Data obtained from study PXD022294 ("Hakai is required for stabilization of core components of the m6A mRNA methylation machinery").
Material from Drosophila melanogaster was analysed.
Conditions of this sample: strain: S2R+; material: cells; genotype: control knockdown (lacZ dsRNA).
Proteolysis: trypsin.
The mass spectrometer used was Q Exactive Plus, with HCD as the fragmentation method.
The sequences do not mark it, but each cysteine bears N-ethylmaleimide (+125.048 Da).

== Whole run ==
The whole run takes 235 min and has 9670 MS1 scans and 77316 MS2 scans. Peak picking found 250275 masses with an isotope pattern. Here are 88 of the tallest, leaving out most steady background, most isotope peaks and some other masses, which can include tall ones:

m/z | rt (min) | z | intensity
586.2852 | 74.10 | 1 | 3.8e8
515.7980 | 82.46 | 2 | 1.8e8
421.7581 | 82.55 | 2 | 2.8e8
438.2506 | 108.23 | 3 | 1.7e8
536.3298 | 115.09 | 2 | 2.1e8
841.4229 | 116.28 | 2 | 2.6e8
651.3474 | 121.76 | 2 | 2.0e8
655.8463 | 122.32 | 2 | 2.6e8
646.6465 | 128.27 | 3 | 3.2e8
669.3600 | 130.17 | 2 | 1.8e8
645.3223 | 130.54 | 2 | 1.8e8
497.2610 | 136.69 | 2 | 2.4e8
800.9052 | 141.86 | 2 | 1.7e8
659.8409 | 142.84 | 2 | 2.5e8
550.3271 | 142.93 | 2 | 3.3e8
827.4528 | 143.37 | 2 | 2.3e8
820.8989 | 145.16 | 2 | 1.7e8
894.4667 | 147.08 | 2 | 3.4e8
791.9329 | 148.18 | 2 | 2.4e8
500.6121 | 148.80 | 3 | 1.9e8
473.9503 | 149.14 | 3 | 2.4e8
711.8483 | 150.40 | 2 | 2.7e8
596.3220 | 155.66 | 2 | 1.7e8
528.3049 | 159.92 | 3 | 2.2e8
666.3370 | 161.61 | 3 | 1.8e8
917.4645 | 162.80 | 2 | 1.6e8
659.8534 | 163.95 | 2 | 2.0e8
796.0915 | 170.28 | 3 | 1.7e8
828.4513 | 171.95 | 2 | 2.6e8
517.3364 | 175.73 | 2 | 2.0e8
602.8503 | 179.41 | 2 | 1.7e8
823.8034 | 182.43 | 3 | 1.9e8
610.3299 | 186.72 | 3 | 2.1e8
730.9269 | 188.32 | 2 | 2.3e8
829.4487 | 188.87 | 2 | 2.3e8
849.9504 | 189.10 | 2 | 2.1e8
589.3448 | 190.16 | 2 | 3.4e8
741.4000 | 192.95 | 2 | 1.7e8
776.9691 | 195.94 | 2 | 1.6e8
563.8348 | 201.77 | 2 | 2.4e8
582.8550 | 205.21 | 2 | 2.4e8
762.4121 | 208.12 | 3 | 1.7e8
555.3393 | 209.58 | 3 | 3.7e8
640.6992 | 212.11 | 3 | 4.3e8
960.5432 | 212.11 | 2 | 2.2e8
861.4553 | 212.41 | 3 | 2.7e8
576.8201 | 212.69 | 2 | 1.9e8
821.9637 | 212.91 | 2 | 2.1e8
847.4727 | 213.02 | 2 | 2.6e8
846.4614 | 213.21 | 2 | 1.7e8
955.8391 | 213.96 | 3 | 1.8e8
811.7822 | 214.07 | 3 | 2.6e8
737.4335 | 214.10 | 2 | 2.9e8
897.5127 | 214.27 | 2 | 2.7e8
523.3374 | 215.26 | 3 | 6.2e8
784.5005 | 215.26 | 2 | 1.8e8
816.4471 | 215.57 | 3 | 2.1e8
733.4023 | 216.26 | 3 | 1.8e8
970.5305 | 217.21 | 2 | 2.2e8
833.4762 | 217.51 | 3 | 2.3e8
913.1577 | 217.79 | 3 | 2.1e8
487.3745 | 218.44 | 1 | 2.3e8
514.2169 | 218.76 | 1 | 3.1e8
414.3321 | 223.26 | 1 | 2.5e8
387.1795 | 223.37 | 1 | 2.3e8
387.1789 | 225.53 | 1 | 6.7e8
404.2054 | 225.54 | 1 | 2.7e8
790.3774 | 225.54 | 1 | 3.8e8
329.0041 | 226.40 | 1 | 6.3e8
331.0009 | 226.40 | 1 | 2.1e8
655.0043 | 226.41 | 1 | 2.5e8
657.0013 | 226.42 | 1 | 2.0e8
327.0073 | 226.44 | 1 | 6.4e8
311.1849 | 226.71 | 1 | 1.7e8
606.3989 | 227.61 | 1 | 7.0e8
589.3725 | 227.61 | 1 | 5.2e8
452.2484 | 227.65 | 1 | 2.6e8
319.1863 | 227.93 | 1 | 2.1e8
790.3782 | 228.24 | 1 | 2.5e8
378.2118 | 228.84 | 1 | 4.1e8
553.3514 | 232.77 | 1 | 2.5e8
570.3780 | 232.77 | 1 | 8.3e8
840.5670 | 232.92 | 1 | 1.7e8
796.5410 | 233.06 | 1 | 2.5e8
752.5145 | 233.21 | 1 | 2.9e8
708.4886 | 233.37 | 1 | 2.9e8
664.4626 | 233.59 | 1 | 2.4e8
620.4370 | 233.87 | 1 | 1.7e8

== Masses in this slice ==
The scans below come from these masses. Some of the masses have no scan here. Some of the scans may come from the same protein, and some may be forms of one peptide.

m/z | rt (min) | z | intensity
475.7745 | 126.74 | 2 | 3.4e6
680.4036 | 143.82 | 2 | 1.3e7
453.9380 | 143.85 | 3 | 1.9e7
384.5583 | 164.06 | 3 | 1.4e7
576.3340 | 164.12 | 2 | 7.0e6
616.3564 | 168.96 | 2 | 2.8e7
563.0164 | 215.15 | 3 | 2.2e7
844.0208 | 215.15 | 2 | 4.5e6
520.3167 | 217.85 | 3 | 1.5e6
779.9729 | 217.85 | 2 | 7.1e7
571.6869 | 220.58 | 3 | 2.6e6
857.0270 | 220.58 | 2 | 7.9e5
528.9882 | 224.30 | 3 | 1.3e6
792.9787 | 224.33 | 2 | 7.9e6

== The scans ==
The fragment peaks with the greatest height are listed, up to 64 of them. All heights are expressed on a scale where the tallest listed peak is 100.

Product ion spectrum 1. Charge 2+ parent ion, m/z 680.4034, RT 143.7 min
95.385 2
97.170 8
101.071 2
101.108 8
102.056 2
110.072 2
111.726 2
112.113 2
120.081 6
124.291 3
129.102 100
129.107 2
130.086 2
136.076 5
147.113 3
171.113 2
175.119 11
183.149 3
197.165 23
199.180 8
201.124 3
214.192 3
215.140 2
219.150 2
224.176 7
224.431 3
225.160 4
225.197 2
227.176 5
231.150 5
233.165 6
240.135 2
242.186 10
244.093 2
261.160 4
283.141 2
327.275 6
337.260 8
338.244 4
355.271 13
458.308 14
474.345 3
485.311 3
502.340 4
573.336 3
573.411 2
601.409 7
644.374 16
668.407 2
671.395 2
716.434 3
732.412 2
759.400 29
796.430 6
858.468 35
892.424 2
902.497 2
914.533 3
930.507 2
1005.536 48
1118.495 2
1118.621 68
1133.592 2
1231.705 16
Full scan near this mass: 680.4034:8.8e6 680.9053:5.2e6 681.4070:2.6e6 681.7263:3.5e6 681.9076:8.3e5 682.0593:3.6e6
Leading candidate: KIIFVDADAIVR (prob. 0.99)
Source protein: UDP-glucose:glycoprotein glucosyltransferase (Uggt, Q09332)
Interpreted peaks:
| m/z | ion |
|---|---|
| 101.108 | a1 |
| 120.081 | Imm-F |
| 175.119 | y1 |
| 199.180 | int II-CO |
| 214.192 | a2 |
| 224.176 | b2-H2O |
| 225.160 | b2-NH3 |
| 227.176 | int II |
| 233.165 | int IF-CO |
| 242.186 | b2 |
| 261.160 | int IF |
| 327.275 | a3 |
| 337.260 | b3-H2O |
| 338.244 | b3-NH3 |
| 355.271 | b3 |
| 458.308 | y4 |
| 474.345 | a4 |
| 485.311 | b4-NH3 |
| 502.340 | b4 |
| 573.336 | y5 |
| 573.411 | a5 |
| 601.409 | b5 |
| 644.374 | y6 |
| 671.395 | parent-H2O(2+) |
| 716.434 | b6 |
| 759.400 | y7 |
| 858.468 | y8 |
| 902.497 | b8 |
| 1005.536 | y9 |
| 1118.621 | y10 |
| 1231.705 | y11 |

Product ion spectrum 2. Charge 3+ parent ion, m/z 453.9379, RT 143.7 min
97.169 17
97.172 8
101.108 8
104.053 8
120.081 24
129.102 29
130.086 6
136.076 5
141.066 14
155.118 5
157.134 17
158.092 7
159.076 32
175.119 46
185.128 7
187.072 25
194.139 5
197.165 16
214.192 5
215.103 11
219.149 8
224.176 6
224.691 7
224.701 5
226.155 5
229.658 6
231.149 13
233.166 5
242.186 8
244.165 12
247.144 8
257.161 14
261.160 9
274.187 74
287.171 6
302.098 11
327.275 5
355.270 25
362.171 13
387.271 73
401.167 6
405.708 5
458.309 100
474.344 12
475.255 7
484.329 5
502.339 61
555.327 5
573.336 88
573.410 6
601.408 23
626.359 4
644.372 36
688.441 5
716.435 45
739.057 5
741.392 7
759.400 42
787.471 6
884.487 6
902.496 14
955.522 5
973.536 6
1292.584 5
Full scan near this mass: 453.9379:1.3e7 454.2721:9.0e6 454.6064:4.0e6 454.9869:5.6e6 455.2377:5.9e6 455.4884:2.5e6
The same neutral mass as scan 1, in a different charge state and at about the same time. Recurring here: scan 1's b5, b6, b8, y1, y4, y5, y6 and y7.
Leading candidate: KIIFVDADAIVR (prob. 0.99)
Source protein: UDP-glucose:glycoprotein glucosyltransferase (Uggt, Q09332)
Interpreted peaks:
| m/z | ion |
|---|---|
| 101.108 | a1 |
| 120.081 | Imm-F |
| 157.134 | int AI-CO |
| 158.092 | y1-NH3 |
| 159.076 | int DA-CO |
| 175.119 | y1 |
| 185.128 | int AI |
| 187.072 | int DA |
| 194.139 | y3(2+) |
| 214.192 | a2 |
| 215.103 | int VD |
| 219.149 | int FV-CO |
| 224.176 | b2-H2O |
| 229.658 | y4(2+) |
| 233.166 | int IF-CO |
| 242.186 | b2 |
| 247.144 | int FV |
| 257.161 | y2-NH3 |
| 261.160 | int IF |
| 274.187 | y2 |
| 287.171 | y5(2+) |
| 302.098 | int DAD |
| 327.275 | a3 |
| 355.270 | b3 |
| 362.171 | int FVD |
| 387.271 | y3 |
| 401.167 | int VDAD |
| 458.309 | y4 |
| 474.344 | a4 |
| 475.255 | int IFVD |
| 484.329 | b4-H2O |
| 502.339 | b4 |
| 555.327 | y5-H2O |
| 573.336 | y5 |
| 573.410 | a5 |
| 601.408 | b5 |
| 626.359 | y6-H2O |
| 644.372 | y6 |
| 688.441 | a6 |
| 716.435 | b6 |
| 741.392 | y7-H2O |
| 759.400 | y7 |
| 787.471 | b7 |
| 884.487 | b8-H2O |
| 902.496 | b8 |
| 955.522 | b9-H2O |
| 973.536 | b9 |

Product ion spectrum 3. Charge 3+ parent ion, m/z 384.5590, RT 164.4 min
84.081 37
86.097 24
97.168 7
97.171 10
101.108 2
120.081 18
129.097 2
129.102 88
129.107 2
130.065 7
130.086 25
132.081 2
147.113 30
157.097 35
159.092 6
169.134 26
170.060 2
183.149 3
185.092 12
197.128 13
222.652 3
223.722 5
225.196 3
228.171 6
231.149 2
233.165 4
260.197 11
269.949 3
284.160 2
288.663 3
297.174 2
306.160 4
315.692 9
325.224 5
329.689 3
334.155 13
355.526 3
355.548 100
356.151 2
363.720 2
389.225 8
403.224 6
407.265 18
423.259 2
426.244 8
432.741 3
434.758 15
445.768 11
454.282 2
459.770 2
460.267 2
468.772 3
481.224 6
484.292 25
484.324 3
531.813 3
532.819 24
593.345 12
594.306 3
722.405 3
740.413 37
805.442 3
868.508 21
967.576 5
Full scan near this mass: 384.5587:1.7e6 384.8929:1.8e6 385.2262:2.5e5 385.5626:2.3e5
Leading candidate: SPVKFWFLK (prob. 0.99)
Source protein: UDP-glucose:glycoprotein glucosyltransferase (Uggt, Q09332)
Interpreted peaks:
| m/z | ion |
|---|---|
| 84.081 | Imm-K-NH3 |
| 86.097 | Imm-L/I |
| 101.108 | Imm-K |
| 120.081 | Imm-F |
| 129.102 | y1-H2O |
| 130.086 | y1-NH3 |
| 147.113 | y1 |
| 157.097 | a2 |
| 159.092 | Imm-W |
| 169.134 | int PV-CO |
| 185.092 | b2 |
| 197.128 | int PV |
| 228.171 | int VK |
| 260.197 | y2 |
| 284.160 | b3 |
| 288.663 | y4-NH3(2+) |
| 297.174 | y4(2+) |
| 306.160 | int FW-CO |
| 325.224 | int PVK |
| 334.155 | int FW |
| 355.548 | y8(3+) |
| 407.265 | y3 |
| 426.244 | y6-NH3(2+) |
| 434.758 | y6(2+) |
| 481.224 | int FWF |
| 484.292 | y7(2+) |
| 532.819 | y8(2+) |
| 593.345 | y4 |
| 594.306 | int FWFL |
| 740.413 | y5 |
| 805.442 | int PVKFWF |
| 868.508 | y6 |
| 967.576 | y7 |

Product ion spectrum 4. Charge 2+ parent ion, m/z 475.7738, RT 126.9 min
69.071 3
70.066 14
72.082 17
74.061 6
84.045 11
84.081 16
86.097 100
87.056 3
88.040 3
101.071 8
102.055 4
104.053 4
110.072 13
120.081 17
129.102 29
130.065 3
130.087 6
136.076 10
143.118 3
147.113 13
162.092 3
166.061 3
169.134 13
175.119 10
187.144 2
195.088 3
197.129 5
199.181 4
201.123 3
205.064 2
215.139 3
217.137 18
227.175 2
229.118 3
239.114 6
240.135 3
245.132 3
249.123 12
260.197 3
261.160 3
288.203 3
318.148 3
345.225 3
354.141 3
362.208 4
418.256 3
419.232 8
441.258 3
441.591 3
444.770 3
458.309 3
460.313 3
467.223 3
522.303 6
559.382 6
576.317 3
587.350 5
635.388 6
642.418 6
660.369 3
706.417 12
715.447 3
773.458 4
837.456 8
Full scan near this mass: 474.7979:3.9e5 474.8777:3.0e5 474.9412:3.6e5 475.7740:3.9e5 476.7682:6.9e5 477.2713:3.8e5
Leading candidate: IMM[+15.9949]VSLLK (prob. 0.99)
Source protein: UDP-glucose:glycoprotein glucosyltransferase (Uggt, Q09332)
Interpreted peaks:
| m/z | ion |
|---|---|
| 72.082 | Imm-V |
| 84.081 | Imm-K-NH3 |
| 86.097 | Imm-L/I |
| 104.053 | Imm-M |
| 129.102 | y1-H2O |
| 130.087 | y1-NH3 |
| 147.113 | y1 |
| 199.181 | int LL-CO |
| 201.123 | int SL |
| 217.137 | a2 |
| 227.175 | int LL |
| 245.132 | b2 |
| 260.197 | y2 |
| 419.232 | y7(2+) |
| 460.313 | y4 |
| 559.382 | y5 |
| 642.418 | y6-CH4SO |
| 706.417 | y6 |
| 773.458 | y7-CH4SO |
| 837.456 | y7 |

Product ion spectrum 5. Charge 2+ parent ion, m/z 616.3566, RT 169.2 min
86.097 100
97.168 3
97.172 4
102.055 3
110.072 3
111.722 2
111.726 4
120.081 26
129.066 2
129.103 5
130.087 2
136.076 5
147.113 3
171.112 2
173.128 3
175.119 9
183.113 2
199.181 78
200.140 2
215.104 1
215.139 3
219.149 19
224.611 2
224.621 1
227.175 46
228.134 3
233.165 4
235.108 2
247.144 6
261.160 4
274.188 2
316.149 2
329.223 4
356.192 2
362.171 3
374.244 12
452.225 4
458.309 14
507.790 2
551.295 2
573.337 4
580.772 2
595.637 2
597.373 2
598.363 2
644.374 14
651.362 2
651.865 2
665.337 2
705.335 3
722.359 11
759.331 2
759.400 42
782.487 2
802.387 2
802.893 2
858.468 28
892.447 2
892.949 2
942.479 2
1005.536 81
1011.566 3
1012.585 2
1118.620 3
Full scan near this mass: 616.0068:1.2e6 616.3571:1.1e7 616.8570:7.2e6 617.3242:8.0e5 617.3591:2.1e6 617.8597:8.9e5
Relative to scan 2, the neutral mass is about 128.09 Da lighter. Shared peaks include that scan's y1, y2, y4, y5, y6 and y7. Shifted by that mass: that scan's b3 to 227.175 (b2 here), b4 to 374.244 (b3 here).
Leading candidate: IIFVDADAIVR (prob. 0.99)
Source protein: UDP-glucose:glycoprotein glucosyltransferase (Uggt, Q09332)
Interpreted peaks:
| m/z | ion |
|---|---|
| 86.097 | Imm-L/I |
| 120.081 | Imm-F |
| 175.119 | y1 |
| 199.181 | a2 |
| 215.104 | int VD |
| 219.149 | int FV-CO |
| 227.175 | b2 |
| 233.165 | int IF-CO |
| 247.144 | int FV |
| 261.160 | int IF |
| 274.188 | y2 |
| 362.171 | int FVD |
| 374.244 | b3 |
| 458.309 | y4 |
| 551.295 | y10-NH3(2+) |
| 573.337 | y5 |
| 644.374 | y6 |
| 759.400 | y7 |
| 858.468 | y8 |
| 1005.536 | y9 |
| 1118.620 | y10 |

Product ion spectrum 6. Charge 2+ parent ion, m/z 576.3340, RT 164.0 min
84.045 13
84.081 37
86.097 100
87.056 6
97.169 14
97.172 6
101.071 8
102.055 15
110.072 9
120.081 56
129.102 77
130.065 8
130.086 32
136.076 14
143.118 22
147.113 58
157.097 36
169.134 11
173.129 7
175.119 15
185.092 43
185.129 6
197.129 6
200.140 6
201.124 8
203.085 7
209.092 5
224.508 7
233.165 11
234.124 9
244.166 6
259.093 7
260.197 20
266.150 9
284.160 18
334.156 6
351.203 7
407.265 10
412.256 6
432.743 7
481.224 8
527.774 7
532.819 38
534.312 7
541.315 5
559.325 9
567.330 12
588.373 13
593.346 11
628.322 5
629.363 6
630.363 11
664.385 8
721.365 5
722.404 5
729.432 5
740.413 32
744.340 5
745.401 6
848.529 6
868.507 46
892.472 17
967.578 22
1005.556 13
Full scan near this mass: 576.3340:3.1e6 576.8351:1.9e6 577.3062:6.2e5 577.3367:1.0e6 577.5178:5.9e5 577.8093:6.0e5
The same neutral mass as scan 3, at another charge and at about the same time. Shared peaks include that scan's y1, y2, y3, y4, y5, y6, y7 and y8(2+).
Leading candidate: SPVKFWFLK (prob. 0.99)
Source protein: UDP-glucose:glycoprotein glucosyltransferase (Uggt, Q09332)
Interpreted peaks:
| m/z | ion |
|---|---|
| 84.081 | Imm-K-NH3 |
| 86.097 | Imm-L/I |
| 120.081 | Imm-F |
| 129.102 | y1-H2O |
| 130.086 | y1-NH3 |
| 147.113 | y1 |
| 157.097 | a2 |
| 169.134 | int PV-CO |
| 185.092 | b2 |
| 197.129 | int PV |
| 260.197 | y2 |
| 266.150 | b3-H2O |
| 284.160 | b3 |
| 334.156 | int FW |
| 407.265 | y3 |
| 412.256 | b4 |
| 481.224 | int FWF |
| 532.819 | y8(2+) |
| 541.315 | b5-H2O |
| 559.325 | b5 |
| 567.330 | parent-H2O(2+) |
| 593.346 | y4 |
| 740.413 | y5 |
| 745.401 | b6 |
| 868.507 | y6 |
| 892.472 | b7 |
| 967.578 | y7 |
| 1005.556 | b8 |

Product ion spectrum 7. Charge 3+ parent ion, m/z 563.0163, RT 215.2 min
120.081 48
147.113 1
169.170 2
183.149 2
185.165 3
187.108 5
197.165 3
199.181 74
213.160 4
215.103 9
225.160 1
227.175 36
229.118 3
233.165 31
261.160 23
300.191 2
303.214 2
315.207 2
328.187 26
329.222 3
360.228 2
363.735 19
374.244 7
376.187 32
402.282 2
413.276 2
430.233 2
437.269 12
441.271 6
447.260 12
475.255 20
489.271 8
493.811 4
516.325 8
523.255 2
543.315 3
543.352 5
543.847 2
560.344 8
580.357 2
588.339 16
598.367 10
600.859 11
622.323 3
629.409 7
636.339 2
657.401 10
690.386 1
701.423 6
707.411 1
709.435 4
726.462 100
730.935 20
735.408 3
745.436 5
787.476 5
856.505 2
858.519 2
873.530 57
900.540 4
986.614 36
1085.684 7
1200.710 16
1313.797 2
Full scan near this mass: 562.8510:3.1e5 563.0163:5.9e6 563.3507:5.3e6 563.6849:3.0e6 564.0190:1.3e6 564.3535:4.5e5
Leading candidate: ILFLDVLFPLNVRK (prob. 0.99)
Source protein: UDP-glucose:glycoprotein glucosyltransferase (Uggt, Q09332)
Interpreted peaks:
| m/z | ion |
|---|---|
| 120.081 | Imm-F |
| 147.113 | y1 |
| 185.165 | int VL-CO |
| 187.108 | int DV-CO |
| 199.181 | a2 |
| 213.160 | int VL |
| 215.103 | int DV |
| 227.175 | b2 |
| 229.118 | int LD |
| 233.165 | int LF-CO |
| 261.160 | int LF |
| 303.214 | y2 |
| 315.207 | y5(2+) |
| 328.187 | int LDV |
| 360.228 | int VLF |
| 363.735 | y6(2+) |
| 374.244 | b3 |
| 376.187 | int FLD |
| 402.282 | y3 |
| 437.269 | y7(2+) |
| 441.271 | int LDVL |
| 475.255 | int FLDV |
| 489.271 | int LFLD |
| 493.811 | y8(2+) |
| 516.325 | y4 |
| 580.357 | int PLNVR |
| 600.859 | y10(2+) |
| 629.409 | y5 |
| 657.401 | y11(2+) |
| 701.423 | b6 |
| 709.435 | y6-NH3 |
| 726.462 | y6 |
| 730.935 | y12(2+) |
| 787.476 | y13(2+) |
| 856.505 | y7-NH3 |
| 873.530 | y7 |
| 986.614 | y8 |
| 1085.684 | y9 |
| 1200.710 | y10 |
| 1313.797 | y11 |

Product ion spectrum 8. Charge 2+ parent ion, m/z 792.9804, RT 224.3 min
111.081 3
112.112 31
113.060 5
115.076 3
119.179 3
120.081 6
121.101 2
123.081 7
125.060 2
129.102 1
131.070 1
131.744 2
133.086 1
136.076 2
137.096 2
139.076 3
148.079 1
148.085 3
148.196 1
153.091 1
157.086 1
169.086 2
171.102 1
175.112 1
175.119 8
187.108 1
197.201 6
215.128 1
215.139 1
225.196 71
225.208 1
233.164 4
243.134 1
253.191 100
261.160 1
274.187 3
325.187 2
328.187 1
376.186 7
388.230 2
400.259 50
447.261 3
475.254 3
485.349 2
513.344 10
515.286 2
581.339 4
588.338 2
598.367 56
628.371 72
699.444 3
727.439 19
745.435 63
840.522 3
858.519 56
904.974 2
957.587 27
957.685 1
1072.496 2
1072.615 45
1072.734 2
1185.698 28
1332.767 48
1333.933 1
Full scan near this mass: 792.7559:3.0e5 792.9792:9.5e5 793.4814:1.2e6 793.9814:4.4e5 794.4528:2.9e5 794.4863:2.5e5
Leading candidate: [+26.0157]-ILFLDVLFPLNVR (prob. 0.90)
Source protein: UDP-glucose:glycoprotein glucosyltransferase (Uggt, Q09332)
Interpreted peaks:
| m/z | ion |
|---|---|
| 112.112 | a1 |
| 120.081 | Imm-F |
| 175.119 | y1 |
| 225.196 | a2 |
| 233.164 | int LF-CO |
| 253.191 | b2 |
| 261.160 | int LF |
| 274.187 | y2 |
| 325.187 | int PLN |
| 328.187 | int LDV |
| 376.186 | int FLD |
| 388.230 | y3 |
| 400.259 | b3 |
| 475.254 | int FLDV |
| 485.349 | a4 |
| 513.344 | b4 |
| 581.339 | y5-NH3 |
| 598.367 | y5 |
| 628.371 | b5 |
| 699.444 | a6 |
| 727.439 | b6 |
| 745.435 | y6 |
| 840.522 | b7 |
| 858.519 | y7 |
| 957.587 | y8 |
| 1072.615 | y9 |
| 1185.698 | y10 |
| 1332.767 | y11 |

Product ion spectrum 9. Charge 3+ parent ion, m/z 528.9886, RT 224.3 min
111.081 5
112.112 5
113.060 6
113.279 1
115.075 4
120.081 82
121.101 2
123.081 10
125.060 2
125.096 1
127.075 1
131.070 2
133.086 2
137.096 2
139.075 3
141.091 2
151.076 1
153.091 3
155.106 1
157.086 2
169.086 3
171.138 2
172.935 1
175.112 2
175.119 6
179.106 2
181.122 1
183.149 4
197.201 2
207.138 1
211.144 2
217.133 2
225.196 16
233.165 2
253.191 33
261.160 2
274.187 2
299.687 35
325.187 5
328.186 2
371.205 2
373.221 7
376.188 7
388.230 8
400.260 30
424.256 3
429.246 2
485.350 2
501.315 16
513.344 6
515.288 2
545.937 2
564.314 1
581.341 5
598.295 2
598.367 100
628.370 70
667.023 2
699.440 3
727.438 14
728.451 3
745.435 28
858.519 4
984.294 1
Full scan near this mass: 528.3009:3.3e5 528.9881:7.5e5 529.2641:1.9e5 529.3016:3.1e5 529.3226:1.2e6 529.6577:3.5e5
Same neutral mass as scan 8, at another charge and at about the same time. The peaks in common include that scan's b5, b6, y1, y2, y3, y5, y6 and y7.
Leading candidate: [+26.0157]-ILFLDVLFPLNVR (prob. 0.90)
Source protein: UDP-glucose:glycoprotein glucosyltransferase (Uggt, Q09332)
Interpreted peaks:
| m/z | ion |
|---|---|
| 112.112 | a1 |
| 120.081 | Imm-F |
| 175.119 | y1 |
| 183.149 | int PL-CO |
| 211.144 | int PL |
| 225.196 | a2 |
| 233.165 | int LF-CO |
| 253.191 | b2 |
| 261.160 | int LF |
| 274.187 | y2 |
| 299.687 | y5(2+) |
| 325.187 | int PLN |
| 328.186 | int LDV |
| 371.205 | y3-NH3 |
| 373.221 | y6(2+) |
| 376.188 | int FLD |
| 388.230 | y3 |
| 400.260 | b3 |
| 424.256 | int PLNV |
| 485.350 | a4 |
| 501.315 | y4 |
| 513.344 | b4 |
| 581.341 | y5-NH3 |
| 598.367 | y5 |
| 628.370 | b5 |
| 699.440 | a6 |
| 727.438 | b6 |
| 745.435 | y6 |
| 858.519 | y7 |

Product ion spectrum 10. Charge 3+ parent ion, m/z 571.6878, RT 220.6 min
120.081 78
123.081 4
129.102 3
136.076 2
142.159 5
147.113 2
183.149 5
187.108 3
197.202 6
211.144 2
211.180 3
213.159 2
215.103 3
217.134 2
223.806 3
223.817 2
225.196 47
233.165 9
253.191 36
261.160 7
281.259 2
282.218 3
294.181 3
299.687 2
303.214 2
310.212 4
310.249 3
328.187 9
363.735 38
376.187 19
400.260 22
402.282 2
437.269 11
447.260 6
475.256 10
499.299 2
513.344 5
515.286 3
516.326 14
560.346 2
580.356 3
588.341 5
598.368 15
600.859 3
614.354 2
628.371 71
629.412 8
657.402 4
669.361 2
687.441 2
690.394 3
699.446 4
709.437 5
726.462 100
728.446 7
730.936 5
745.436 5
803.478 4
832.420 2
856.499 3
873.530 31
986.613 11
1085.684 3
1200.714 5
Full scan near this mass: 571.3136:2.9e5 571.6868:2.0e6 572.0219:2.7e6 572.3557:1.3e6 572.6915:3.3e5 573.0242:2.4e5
Relative to scan 7, this peptide measures about 26.01 Da heavier. Recurring here: that scan's y7, y7(2+), y8, y9, y10, y10(2+), y11(2+) and y12(2+). Moved by the same mass: that scan's b2 to 253.191, b3 to 400.260.
Leading candidate: [+26.0157]-ILFLDVLFPLNVRK (prob. 0.90)
Source protein: UDP-glucose:glycoprotein glucosyltransferase (Uggt, Q09332)
Interpreted peaks:
| m/z | ion |
|---|---|
| 120.081 | Imm-F |
| 129.102 | y1-H2O |
| 147.113 | y1 |
| 183.149 | int PL-CO |
| 187.108 | int DV-CO |
| 211.144 | int PL |
| 213.159 | int VL |
| 215.103 | int DV |
| 225.196 | a2 |
| 233.165 | int LF-CO |
| 253.191 | b2 |
| 261.160 | int LF |
| 303.214 | y2 |
| 328.187 | int LDV |
| 363.735 | y6(2+) |
| 376.187 | int FLD |
| 400.260 | b3 |
| 402.282 | y3 |
| 437.269 | y7(2+) |
| 475.256 | int FLDV |
| 499.299 | y4-NH3 |
| 513.344 | b4 |
| 516.326 | y4 |
| 580.356 | int PLNVR |
| 600.859 | y10(2+) |
| 628.371 | b5 |
| 629.412 | y5 |
| 657.402 | y11(2+) |
| 726.462 | y6 |
| 730.936 | y12(2+) |
| 856.499 | y7-NH3 |
| 873.530 | y7 |
| 986.613 | y8 |
| 1085.684 | y9 |
| 1200.714 | y10 |

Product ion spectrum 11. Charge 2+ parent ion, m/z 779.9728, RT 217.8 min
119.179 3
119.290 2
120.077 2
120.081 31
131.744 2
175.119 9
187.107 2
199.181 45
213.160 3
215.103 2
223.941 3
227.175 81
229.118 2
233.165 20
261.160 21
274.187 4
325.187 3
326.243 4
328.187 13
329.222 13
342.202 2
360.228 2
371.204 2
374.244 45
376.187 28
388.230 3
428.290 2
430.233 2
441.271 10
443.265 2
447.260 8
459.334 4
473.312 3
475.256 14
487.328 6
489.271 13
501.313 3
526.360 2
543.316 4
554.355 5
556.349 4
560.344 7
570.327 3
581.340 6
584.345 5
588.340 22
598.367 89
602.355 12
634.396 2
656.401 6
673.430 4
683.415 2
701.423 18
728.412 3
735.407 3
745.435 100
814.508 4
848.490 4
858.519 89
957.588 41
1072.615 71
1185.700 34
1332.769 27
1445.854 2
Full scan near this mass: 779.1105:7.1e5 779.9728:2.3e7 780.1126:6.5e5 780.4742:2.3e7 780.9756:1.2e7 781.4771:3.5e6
Against scan 9, the neutral mass is about 26.01 Da lighter. The peaks in common include scan 9's y1, y2, y3, y4, y5, y6 and y7. Moved by the same mass: that scan's b2 to 227.175, b3 to 374.244, b4 to 487.328, b5 to 602.355, b6 to 701.423.
Leading candidate: ILFLDVLFPLNVR (prob. 0.99)
Source protein: UDP-glucose:glycoprotein glucosyltransferase (Uggt, Q09332)
Interpreted peaks:
| m/z | ion |
|---|---|
| 120.081 | Imm-F |
| 175.119 | y1 |
| 187.107 | int DV-CO |
| 199.181 | a2 |
| 213.160 | int VL |
| 215.103 | int DV |
| 227.175 | b2 |
| 229.118 | int LD |
| 233.165 | int LF-CO |
| 261.160 | int LF |
| 274.187 | y2 |
| 325.187 | int PLN |
| 328.187 | int LDV |
| 360.228 | int VLF |
| 371.204 | y3-NH3 |
| 374.244 | b3 |
| 376.187 | int FLD |
| 388.230 | y3 |
| 441.271 | int LDVL |
| 459.334 | a4 |
| 475.256 | int FLDV |
| 487.328 | b4 |
| 489.271 | int LFLD |
| 501.313 | y4 |
| 581.340 | y5-NH3 |
| 584.345 | b5-H2O |
| 598.367 | y5 |
| 602.355 | b5 |
| 673.430 | a6 |
| 683.415 | b6-H2O |
| 701.423 | b6 |
| 728.412 | y6-NH3 |
| 745.435 | y6 |
| 814.508 | b7 |
| 858.519 | y7 |
| 957.588 | y8 |
| 1072.615 | y9 |
| 1185.700 | y10 |
| 1332.769 | y11 |
| 1445.854 | y12 |

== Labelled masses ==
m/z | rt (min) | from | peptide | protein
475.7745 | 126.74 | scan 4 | IMM[+15.9949]VSLLK | Uggt
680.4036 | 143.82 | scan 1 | KIIFVDADAIVR | Uggt
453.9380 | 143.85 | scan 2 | KIIFVDADAIVR | Uggt
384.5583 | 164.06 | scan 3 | SPVKFWFLK | Uggt
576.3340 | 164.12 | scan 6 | SPVKFWFLK | Uggt
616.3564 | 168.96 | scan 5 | IIFVDADAIVR | Uggt
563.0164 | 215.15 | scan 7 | ILFLDVLFPLNVRK | Uggt
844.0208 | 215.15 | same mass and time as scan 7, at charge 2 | ILFLDVLFPLNVRK | Uggt
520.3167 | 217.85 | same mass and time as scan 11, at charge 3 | ILFLDVLFPLNVR | Uggt
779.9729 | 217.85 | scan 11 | ILFLDVLFPLNVR | Uggt
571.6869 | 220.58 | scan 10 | [+26.0157]-ILFLDVLFPLNVRK | Uggt
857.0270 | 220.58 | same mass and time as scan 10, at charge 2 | [+26.0157]-ILFLDVLFPLNVRK | Uggt
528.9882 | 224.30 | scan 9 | [+26.0157]-ILFLDVLFPLNVR | Uggt
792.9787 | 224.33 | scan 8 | [+26.0157]-ILFLDVLFPLNVR | Uggt

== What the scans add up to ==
- Scans 1, 2, 3, 4, 5, 6, 7, 8, 9, 10 and 11: 6 peptides of UDP-glucose:glycoprotein glucosyltransferase (Uggt, Q09332). These scans cover residues 1257-1264, 1268-1276 and 1324-1348 of its 1548 residues.